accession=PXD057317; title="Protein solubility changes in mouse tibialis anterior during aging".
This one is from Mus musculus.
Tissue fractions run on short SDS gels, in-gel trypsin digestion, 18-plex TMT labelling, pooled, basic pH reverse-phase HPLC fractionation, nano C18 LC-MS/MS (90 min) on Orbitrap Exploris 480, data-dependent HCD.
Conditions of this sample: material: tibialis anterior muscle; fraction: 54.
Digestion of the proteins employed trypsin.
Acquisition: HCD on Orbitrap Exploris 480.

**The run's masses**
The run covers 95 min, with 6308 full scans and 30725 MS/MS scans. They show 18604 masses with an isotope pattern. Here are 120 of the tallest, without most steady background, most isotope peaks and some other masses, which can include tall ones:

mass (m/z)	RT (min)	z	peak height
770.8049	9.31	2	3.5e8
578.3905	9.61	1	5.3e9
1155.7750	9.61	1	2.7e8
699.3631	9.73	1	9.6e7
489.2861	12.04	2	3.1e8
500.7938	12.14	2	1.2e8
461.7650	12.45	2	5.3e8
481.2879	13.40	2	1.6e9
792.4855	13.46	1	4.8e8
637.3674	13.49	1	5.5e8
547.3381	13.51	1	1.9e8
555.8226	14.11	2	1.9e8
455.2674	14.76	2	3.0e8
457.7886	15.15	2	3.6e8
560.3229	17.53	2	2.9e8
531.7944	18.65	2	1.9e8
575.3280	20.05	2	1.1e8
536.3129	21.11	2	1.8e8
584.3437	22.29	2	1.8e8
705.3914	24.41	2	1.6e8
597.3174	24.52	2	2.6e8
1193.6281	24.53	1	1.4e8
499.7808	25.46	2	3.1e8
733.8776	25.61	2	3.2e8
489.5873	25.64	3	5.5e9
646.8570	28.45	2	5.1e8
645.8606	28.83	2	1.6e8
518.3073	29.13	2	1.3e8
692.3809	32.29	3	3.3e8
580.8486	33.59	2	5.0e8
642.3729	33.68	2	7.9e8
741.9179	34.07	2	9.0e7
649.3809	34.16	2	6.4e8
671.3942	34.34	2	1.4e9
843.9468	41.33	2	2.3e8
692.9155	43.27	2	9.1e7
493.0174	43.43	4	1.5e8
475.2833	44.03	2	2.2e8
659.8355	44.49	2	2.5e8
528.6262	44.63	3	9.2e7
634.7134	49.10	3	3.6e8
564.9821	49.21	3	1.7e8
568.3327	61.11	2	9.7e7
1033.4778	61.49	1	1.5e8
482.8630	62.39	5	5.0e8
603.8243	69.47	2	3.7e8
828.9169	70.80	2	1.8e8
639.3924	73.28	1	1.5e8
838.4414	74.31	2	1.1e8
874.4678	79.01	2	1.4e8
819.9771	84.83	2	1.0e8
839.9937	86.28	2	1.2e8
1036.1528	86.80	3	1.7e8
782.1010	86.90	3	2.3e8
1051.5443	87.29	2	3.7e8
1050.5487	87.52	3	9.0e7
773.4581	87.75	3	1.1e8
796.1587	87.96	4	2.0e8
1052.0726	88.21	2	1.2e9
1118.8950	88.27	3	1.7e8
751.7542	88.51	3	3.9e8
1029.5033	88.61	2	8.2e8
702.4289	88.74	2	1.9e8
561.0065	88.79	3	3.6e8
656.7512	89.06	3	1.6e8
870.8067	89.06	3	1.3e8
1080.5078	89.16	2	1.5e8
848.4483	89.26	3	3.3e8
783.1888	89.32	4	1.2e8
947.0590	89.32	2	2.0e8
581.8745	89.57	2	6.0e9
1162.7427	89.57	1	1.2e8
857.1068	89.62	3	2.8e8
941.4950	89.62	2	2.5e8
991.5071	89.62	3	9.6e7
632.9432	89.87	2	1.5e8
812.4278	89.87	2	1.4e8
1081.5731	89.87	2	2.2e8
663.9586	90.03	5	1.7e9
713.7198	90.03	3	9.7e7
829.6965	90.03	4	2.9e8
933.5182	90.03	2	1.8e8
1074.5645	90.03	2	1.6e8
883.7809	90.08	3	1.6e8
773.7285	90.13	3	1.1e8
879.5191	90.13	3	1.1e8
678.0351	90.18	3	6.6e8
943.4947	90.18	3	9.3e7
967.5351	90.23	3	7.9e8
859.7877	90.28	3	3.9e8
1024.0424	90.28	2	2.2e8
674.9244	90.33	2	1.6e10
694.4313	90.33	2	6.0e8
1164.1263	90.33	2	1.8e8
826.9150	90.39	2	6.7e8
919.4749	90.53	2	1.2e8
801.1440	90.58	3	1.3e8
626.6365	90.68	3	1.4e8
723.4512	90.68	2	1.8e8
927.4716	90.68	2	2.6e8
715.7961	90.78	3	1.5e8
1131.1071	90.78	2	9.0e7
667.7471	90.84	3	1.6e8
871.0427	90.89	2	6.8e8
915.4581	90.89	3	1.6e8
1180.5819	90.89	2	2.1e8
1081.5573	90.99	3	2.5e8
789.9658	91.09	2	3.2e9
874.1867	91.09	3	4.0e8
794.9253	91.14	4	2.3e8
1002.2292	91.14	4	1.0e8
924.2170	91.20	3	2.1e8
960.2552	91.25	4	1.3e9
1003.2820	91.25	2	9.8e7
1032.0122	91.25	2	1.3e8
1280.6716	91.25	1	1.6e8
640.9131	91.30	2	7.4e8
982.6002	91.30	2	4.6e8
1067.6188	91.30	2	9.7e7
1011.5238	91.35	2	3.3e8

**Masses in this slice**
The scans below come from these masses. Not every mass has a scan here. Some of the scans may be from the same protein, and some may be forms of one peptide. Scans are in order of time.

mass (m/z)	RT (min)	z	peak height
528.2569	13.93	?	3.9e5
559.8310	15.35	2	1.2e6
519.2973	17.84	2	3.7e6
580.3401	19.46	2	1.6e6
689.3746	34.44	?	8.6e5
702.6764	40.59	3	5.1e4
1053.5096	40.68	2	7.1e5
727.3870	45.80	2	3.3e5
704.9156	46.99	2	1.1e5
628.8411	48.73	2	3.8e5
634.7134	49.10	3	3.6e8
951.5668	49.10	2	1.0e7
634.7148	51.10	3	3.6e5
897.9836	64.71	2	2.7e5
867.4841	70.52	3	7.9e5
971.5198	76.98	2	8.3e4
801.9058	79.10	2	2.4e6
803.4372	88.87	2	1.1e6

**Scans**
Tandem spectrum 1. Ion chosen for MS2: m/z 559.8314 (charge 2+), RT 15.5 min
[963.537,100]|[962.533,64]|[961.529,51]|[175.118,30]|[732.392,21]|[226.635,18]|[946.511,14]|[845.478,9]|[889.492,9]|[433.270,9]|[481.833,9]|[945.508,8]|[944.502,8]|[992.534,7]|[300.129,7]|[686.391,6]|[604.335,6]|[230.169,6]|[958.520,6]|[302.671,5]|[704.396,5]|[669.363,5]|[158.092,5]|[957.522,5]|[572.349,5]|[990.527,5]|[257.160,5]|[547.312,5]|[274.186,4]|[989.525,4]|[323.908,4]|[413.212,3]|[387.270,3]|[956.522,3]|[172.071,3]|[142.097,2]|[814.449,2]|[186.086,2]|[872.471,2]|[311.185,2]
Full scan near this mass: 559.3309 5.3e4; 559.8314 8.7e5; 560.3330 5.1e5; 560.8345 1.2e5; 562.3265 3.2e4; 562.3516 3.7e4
What it could be:
  [TMTpro]-QNGQLVR (99%)
Annotated peaks:
m/z 158.092: y1-NH3
m/z 175.118: y1
m/z 257.160: y2-NH3
m/z 274.186: y2
m/z 300.129: int(NGQ)
m/z 387.270: y3
m/z 413.212: int(NGQL)
m/z 433.270: b1
m/z 547.312: b2
m/z 572.349: y5
m/z 604.335: b3
m/z 669.363: y6-NH3
m/z 686.391: y6
m/z 704.396: a4
m/z 732.392: b4
m/z 845.478: b5

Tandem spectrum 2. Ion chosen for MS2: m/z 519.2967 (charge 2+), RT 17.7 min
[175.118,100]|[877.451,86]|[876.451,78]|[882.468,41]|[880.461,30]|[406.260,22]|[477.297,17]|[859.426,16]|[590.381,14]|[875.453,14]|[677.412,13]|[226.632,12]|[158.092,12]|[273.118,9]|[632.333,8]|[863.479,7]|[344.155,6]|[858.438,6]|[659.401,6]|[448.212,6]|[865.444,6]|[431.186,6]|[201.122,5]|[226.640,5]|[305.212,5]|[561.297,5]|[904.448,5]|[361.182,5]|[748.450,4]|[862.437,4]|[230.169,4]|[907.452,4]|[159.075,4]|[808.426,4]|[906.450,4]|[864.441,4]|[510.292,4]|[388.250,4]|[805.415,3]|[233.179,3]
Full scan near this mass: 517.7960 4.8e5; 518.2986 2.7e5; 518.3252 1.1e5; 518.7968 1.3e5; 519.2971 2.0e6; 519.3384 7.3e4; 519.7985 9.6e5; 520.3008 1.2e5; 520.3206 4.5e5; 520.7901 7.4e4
What it could be:
  [TMTpro]-TALSADR (99%)
Annotated peaks:
m/z 158.092: y1-NH3
m/z 159.075: int(SA)
m/z 175.118: y1
m/z 201.122: int(LS)
m/z 273.118: y2-NH3
m/z 305.212: whole tag
m/z 344.155: y3-NH3
m/z 361.182: y3
m/z 406.260: b1
m/z 431.186: y4-NH3
m/z 448.212: y4
m/z 477.297: b2
m/z 510.292: precursor-H2O^2+
m/z 561.297: y5
m/z 590.381: b3
m/z 632.333: y6
m/z 659.401: b4-H2O
m/z 677.412: b4
m/z 748.450: b5
m/z 863.479: b6

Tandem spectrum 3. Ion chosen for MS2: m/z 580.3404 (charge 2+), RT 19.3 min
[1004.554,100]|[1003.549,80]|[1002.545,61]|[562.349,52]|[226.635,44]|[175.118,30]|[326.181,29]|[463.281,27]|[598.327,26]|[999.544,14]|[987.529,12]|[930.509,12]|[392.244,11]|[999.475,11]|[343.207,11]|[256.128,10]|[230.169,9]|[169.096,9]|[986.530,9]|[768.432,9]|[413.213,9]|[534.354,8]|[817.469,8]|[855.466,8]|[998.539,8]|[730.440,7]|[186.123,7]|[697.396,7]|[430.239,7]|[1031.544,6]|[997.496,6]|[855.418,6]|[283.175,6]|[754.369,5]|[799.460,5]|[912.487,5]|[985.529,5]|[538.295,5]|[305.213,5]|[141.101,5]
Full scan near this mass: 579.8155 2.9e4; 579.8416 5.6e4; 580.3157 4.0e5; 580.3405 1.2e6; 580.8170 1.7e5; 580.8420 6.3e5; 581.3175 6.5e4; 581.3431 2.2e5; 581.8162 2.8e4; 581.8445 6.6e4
What it could be:
  [TMTpro]-SAVPASPAR (99%)
Annotated peaks:
m/z 175.118: y1
m/z 256.128: int(PAS)
m/z 305.213: whole tag
m/z 326.181: y3-NH3
m/z 343.207: y3
m/z 392.244: b1
m/z 413.213: y4-NH3
m/z 430.239: y4
m/z 463.281: b2
m/z 534.354: a3
m/z 562.349: b3
m/z 598.327: y6
m/z 697.396: y7
m/z 730.440: b5
m/z 768.432: y8
m/z 799.460: b6-H2O
m/z 817.469: b6

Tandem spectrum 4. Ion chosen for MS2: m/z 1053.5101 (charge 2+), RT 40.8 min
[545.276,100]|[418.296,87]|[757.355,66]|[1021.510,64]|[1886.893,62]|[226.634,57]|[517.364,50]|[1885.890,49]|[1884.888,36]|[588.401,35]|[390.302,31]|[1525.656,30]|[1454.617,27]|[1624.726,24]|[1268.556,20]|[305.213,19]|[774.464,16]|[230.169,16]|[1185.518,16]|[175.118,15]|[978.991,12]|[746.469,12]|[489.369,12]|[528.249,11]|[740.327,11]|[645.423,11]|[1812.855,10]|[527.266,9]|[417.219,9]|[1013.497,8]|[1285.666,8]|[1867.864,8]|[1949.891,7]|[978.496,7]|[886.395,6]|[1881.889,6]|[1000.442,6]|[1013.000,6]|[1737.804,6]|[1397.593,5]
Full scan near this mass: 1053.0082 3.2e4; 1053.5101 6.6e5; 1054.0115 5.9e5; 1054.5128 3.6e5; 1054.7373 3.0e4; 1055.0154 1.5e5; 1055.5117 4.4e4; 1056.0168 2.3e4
What it could be:
  [TMTpro]-LVAGEM[Oxidation]GQNEPDQGGQR (99%)
Annotated peaks:
m/z 175.118: y1
m/z 305.213: whole tag
m/z 390.302: a1
m/z 417.219: y4
m/z 418.296: b1
m/z 489.369: a2
m/z 517.364: b2
m/z 528.249: y5-NH3
m/z 545.276: y5
m/z 588.401: b3
m/z 645.423: b4
m/z 740.327: y7-NH3
m/z 746.469: a5
m/z 757.355: y7
m/z 774.464: b5
m/z 886.395: y8
m/z 1000.442: y9
m/z 1021.510: precursor-CH4SO^2+
m/z 1185.518: y11
m/z 1268.556: y12-CH4SO
m/z 1285.666: b10-CH4SO
m/z 1397.593: y13-CH4SO
m/z 1454.617: y14-CH4SO
m/z 1525.656: y15-CH4SO
m/z 1624.726: y16-CH4SO

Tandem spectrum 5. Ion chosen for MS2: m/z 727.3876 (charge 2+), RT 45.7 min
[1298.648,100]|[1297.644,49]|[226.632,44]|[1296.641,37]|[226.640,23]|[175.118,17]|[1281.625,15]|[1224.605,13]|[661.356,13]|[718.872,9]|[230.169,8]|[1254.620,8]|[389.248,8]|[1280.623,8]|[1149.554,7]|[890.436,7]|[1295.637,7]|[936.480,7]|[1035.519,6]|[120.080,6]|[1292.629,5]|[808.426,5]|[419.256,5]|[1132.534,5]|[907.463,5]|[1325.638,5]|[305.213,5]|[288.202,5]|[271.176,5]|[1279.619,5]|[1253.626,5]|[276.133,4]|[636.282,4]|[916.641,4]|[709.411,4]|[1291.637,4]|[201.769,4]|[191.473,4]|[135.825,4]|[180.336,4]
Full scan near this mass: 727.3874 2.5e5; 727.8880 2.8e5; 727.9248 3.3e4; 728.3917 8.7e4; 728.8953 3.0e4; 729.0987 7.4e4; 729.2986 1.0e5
What it could be:
  [TMTpro]-NQNFQETLR (99%)
Annotated peaks:
m/z 120.080: immonium F
m/z 175.118: y1
m/z 271.176: y2-NH3
m/z 288.202: y2
m/z 305.213: whole tag
m/z 389.248: y3
m/z 419.256: b1
m/z 661.356: b3
m/z 718.872: precursor-NH3^2+
m/z 808.426: b4
m/z 890.436: y7-NH3
m/z 907.463: y7
m/z 936.480: b5
m/z 1035.519: y8
m/z 1149.554: b7-NH3

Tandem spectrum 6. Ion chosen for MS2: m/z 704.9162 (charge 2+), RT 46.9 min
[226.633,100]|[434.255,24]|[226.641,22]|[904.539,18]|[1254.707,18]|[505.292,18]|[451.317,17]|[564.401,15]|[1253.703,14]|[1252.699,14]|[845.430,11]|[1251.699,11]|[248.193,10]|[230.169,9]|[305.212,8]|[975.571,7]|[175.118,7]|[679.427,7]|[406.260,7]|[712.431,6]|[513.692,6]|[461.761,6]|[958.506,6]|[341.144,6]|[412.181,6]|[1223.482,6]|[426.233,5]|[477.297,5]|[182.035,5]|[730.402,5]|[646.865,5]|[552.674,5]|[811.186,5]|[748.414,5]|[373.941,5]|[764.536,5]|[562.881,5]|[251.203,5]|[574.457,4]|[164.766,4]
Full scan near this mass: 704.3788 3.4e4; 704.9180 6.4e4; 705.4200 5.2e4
What it could be:
  [TMTpro]-EAPQDIK[TMTpro] (90%)
Annotated peaks:
m/z 305.212: whole tag
m/z 341.144: int(PQD)
m/z 406.260: a1
m/z 412.181: int(APQD)
m/z 434.255: b1
m/z 451.317: y1
m/z 477.297: a2
m/z 505.292: b2
m/z 564.401: y2
m/z 679.427: y3
m/z 730.402: b4
m/z 845.430: b5
m/z 904.539: y5
m/z 958.506: b6
m/z 975.571: y6

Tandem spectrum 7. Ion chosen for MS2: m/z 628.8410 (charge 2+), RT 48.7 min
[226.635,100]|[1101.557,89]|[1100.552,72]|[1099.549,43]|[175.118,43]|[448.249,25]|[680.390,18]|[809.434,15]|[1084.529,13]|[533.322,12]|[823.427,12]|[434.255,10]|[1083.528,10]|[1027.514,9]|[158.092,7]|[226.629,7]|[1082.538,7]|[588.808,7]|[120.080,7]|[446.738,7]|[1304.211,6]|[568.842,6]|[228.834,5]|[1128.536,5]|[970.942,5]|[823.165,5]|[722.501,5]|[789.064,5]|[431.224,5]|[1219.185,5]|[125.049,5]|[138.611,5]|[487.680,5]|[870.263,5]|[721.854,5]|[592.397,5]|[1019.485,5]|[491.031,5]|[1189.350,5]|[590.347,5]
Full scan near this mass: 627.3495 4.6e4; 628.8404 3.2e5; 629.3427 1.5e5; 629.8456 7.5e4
What it could be:
  [TMTpro]-EVFETATR (90%)
Annotated peaks:
m/z 120.080: immonium F
m/z 158.092: y1-NH3
m/z 175.118: y1
m/z 431.224: y4-NH3
m/z 434.255: b1
m/z 448.249: y4
m/z 533.322: b2
m/z 680.390: b3
m/z 809.434: b4
m/z 823.427: y7

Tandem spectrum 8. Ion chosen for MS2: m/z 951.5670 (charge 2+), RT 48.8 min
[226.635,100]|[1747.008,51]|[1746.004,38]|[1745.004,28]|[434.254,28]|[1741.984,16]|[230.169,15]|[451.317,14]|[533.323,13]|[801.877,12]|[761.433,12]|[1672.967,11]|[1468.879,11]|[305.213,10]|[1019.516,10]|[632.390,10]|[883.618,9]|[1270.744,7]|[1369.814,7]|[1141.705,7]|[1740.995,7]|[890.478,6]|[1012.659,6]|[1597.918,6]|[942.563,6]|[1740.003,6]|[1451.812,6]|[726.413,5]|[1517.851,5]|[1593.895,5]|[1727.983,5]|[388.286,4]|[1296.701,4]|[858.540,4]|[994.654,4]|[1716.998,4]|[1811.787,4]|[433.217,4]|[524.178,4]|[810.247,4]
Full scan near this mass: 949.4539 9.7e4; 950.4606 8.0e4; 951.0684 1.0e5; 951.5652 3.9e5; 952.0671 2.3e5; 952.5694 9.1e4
What it could be:
  [TMTpro]-EVVEEEK[TMTpro]K[TMTpro] (99%)
Annotated peaks:
m/z 305.213: whole tag
m/z 434.254: b1
m/z 451.317: y1
m/z 533.323: b2
m/z 632.390: b3
m/z 726.413: b7^2+
m/z 761.433: b4
m/z 883.618: y2
m/z 890.478: b5
m/z 942.563: precursor-H2O^2+
m/z 994.654: y3-H2O
m/z 1012.659: y3
m/z 1019.516: b6
m/z 1141.705: y4
m/z 1270.744: y5
m/z 1369.814: y6
m/z 1451.812: b7
m/z 1468.879: y7

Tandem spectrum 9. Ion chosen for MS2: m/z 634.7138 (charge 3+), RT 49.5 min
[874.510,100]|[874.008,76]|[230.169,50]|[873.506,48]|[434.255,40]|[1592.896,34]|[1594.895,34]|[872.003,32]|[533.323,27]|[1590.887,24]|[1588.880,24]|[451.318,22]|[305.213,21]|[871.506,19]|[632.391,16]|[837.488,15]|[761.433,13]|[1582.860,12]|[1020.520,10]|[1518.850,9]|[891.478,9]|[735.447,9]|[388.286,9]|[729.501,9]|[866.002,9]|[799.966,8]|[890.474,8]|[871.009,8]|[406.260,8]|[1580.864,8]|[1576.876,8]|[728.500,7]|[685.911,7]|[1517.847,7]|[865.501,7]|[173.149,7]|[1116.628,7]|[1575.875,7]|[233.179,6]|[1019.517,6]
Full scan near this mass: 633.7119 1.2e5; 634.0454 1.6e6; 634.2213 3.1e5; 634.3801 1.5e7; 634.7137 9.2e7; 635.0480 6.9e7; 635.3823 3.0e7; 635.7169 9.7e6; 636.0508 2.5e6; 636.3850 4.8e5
The same neutral mass as scan 8, at another charge. The peaks in common include that scan's b1, b2, b3, b4, b5, b6 and y1.
What it could be:
  [TMTpro]-EVVEEEK[TMTpro]K[TMTpro] (99%)
Annotated peaks:
m/z 305.213: whole tag
m/z 406.260: a1
m/z 434.255: b1
m/z 451.318: y1
m/z 533.323: b2
m/z 632.391: b3
m/z 761.433: b4
m/z 890.474: b5
m/z 891.478: b5 13C
m/z 1019.517: b6

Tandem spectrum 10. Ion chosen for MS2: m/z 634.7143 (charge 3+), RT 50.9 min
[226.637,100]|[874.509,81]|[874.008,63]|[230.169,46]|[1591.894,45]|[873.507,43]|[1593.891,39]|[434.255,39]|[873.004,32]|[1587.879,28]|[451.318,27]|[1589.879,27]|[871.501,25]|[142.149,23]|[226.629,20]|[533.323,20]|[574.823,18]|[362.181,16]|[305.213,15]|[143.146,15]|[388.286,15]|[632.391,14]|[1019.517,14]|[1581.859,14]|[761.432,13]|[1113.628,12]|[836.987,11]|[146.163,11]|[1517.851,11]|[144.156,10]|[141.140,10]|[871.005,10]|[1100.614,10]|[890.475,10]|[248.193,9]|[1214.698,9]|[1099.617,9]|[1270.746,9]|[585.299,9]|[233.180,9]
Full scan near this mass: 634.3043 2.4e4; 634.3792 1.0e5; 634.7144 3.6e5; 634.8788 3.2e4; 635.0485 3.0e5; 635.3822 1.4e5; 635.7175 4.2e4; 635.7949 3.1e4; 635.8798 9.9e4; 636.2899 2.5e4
The same precursor as scan 9. Shared peaks include scan 9's b1, b2, b3, b4, b5, b6 and y1.
What it could be:
  [TMTpro]-EVVEEEK[TMTpro]K[TMTpro] (99%)
Annotated peaks:
m/z 305.213: whole tag
m/z 434.255: b1
m/z 451.318: y1
m/z 533.323: b2
m/z 632.391: b3
m/z 761.432: b4
m/z 890.475: b5
m/z 1019.517: b6
m/z 1270.746: y5

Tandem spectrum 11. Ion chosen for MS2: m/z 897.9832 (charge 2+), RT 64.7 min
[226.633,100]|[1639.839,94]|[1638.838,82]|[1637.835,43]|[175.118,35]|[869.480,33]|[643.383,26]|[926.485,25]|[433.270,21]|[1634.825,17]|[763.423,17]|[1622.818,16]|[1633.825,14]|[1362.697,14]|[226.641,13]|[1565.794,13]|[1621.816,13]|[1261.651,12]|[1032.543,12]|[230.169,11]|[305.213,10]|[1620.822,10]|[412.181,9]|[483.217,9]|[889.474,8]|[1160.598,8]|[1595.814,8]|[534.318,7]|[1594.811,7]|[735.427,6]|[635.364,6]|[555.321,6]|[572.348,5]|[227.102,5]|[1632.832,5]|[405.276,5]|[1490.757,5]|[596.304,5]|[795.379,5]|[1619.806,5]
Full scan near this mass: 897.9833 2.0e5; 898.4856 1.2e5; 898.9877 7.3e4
What it could be:
  [TMTpro]-QTTQYPEANALVR (99%)
Annotated peaks:
m/z 175.118: y1
m/z 305.213: whole tag
m/z 405.276: a1
m/z 412.181: int(PEAN)
m/z 433.270: b1
m/z 483.217: int(PEANA)
m/z 534.318: b2
m/z 555.321: y5-NH3
m/z 572.348: y5
m/z 596.304: int(PEANAL)
m/z 635.364: b3
m/z 643.383: y6
m/z 735.427: a4
m/z 763.423: b4
m/z 869.480: y8
m/z 889.474: precursor-NH3^2+
m/z 926.485: b5
m/z 1032.543: y9
m/z 1160.598: y10
m/z 1261.651: y11
m/z 1362.697: y12

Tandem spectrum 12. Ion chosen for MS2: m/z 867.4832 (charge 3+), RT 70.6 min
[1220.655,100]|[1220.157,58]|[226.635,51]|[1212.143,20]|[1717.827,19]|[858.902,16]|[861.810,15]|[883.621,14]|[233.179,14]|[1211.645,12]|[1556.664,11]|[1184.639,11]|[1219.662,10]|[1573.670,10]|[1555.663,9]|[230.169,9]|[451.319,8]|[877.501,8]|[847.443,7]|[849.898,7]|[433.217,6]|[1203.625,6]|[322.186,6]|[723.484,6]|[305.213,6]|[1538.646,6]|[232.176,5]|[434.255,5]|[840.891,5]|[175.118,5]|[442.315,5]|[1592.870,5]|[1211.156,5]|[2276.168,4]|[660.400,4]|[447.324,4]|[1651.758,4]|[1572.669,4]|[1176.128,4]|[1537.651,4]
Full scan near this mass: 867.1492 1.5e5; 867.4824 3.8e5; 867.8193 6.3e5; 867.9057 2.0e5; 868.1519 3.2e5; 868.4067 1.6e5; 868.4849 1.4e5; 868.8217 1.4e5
What it could be:
  [TMTpro]-ENAIDRAEQAEADK[TMTpro]K[TMTpro] (45%)
  [TMTpro]-ENALDRAEQAEADK[TMTpro]K[TMTpro] (45%)
Mass alone cannot separate the I and L versions.
Annotated peaks, taking the likeliest candidate:
m/z 305.213: whole tag
m/z 434.255: b1
m/z 442.315: y2^2+
m/z 451.319: y1
m/z 847.443: b5
m/z 861.810: precursor-NH3^3+
m/z 877.501: y10^2+
m/z 883.621: y2
m/z 1203.625: b8
m/z 1717.827: b13

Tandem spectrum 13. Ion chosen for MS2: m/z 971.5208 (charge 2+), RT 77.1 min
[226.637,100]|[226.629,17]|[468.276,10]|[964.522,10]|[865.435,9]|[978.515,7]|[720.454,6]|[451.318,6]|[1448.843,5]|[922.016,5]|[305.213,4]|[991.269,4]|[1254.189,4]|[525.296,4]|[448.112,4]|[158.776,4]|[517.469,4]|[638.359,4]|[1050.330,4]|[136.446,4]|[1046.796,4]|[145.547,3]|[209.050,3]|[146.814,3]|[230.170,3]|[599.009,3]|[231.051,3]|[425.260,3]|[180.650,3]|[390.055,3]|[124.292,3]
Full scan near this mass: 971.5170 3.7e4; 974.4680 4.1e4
What it could be:
  [TMTpro]-YGPNELPTEEGK[TMTpro] (90%)
Annotated peaks:
m/z 305.213: whole tag
m/z 451.318: y1
m/z 468.276: b1
m/z 525.296: b2
m/z 865.435: b5
m/z 964.522: y6
m/z 978.515: b6

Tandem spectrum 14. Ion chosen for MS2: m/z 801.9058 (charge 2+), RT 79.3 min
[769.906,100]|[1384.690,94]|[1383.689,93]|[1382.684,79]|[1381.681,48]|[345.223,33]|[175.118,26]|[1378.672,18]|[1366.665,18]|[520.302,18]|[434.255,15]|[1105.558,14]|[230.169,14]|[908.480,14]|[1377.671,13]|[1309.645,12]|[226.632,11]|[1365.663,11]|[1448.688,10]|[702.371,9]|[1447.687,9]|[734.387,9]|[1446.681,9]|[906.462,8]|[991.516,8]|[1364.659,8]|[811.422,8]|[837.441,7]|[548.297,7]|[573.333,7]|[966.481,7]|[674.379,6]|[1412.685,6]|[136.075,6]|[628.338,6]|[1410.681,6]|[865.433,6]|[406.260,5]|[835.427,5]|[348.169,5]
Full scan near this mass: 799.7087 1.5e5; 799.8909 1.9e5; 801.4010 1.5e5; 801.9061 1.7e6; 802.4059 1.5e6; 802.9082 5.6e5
What it could be:
  [TMTpro]-ENM[Oxidation]AYTVEGIR (99%)
Annotated peaks:
m/z 136.075: immonium Y
m/z 175.118: y1
m/z 345.223: y3
m/z 406.260: a1
m/z 434.255: b1
m/z 520.302: a2
m/z 548.297: b2
m/z 573.333: y5
m/z 674.379: y6
m/z 702.371: b4-CH4SO
m/z 769.906: precursor-CH4SO^2+
m/z 837.441: y7
m/z 865.433: b5-CH4SO
m/z 908.480: y8
m/z 966.481: b6-CH4SO
m/z 991.516: y9-CH4SO
m/z 1105.558: y10-CH4SO
m/z 1410.681: b10-H2O

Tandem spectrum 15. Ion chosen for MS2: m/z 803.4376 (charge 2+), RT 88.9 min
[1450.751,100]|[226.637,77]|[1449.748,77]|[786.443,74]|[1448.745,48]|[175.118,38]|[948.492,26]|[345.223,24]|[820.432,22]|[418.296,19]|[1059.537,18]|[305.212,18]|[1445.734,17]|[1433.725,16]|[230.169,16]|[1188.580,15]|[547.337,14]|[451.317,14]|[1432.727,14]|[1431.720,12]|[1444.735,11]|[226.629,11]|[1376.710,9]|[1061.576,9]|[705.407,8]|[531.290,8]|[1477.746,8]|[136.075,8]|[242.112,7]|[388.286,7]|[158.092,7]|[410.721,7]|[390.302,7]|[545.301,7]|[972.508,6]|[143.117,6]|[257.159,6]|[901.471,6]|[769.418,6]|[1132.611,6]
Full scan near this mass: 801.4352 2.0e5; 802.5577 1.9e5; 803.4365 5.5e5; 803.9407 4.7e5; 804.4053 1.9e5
What it could be:
  [TMTpro]-LESADQLAEAVR (99%)
Annotated peaks:
m/z 158.092: y1-NH3
m/z 175.118: y1
m/z 257.159: y2-NH3
m/z 305.212: whole tag
m/z 345.223: y3
m/z 390.302: a1
m/z 418.296: b1
m/z 545.301: y5
m/z 547.337: b2
m/z 705.407: b4
m/z 769.418: y7-NH3
m/z 786.443: y7
m/z 820.432: b5
m/z 901.471: y8
m/z 948.492: b6
m/z 972.508: y9
m/z 1059.537: y10
m/z 1061.576: b7
m/z 1132.611: b8
m/z 1188.580: y11

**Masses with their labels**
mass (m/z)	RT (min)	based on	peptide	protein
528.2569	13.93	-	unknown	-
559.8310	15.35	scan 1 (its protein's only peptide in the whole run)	[TMTpro]-QNGQLVR	Mff (rests on one peptide)
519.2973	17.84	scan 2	[TMTpro]-TALSADR	Myo1c (or a close relative)
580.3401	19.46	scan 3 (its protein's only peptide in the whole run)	[TMTpro]-SAVPASPAR	Dmac1 (rests on one peptide)
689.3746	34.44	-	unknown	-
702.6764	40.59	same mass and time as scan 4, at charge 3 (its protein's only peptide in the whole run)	[TMTpro]-LVAGEM[Oxidation]GQNEPDQGGQR	Hsd17b10 (rests on one peptide)
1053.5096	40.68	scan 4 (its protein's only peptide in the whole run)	[TMTpro]-LVAGEM[Oxidation]GQNEPDQGGQR	Hsd17b10 (rests on one peptide)
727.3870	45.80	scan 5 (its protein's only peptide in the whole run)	[TMTpro]-NQNFQETLR	Unc45b (rests on one peptide)
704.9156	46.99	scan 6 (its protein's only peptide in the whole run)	[TMTpro]-EAPQDIK[TMTpro]	Tmem126b (rests on one peptide)
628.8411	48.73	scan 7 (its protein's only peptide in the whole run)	[TMTpro]-EVFETATR	Rhob (rests on one peptide)
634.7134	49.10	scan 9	[TMTpro]-EVVEEEK[TMTpro]K[TMTpro]	Mybpc2
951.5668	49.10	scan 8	[TMTpro]-EVVEEEK[TMTpro]K[TMTpro]	Mybpc2
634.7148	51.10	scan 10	[TMTpro]-EVVEEEK[TMTpro]K[TMTpro]	Mybpc2
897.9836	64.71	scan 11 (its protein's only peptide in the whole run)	[TMTpro]-QTTQYPEANALVR	C1qc (rests on one peptide)
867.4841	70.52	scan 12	[TMTpro]-ENAIDRAEQAEADK[TMTpro]K[TMTpro] (I or L uncertain)	Tpm1 (or a close relative)
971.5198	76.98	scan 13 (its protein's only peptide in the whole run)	[TMTpro]-YGPNELPTEEGK[TMTpro]	Atp2a3 (rests on one peptide)
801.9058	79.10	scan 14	[TMTpro]-ENM[Oxidation]AYTVEGIR	Uqcrc2
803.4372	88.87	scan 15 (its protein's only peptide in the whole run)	[TMTpro]-LESADQLAEAVR	Mettl13 (rests on one peptide)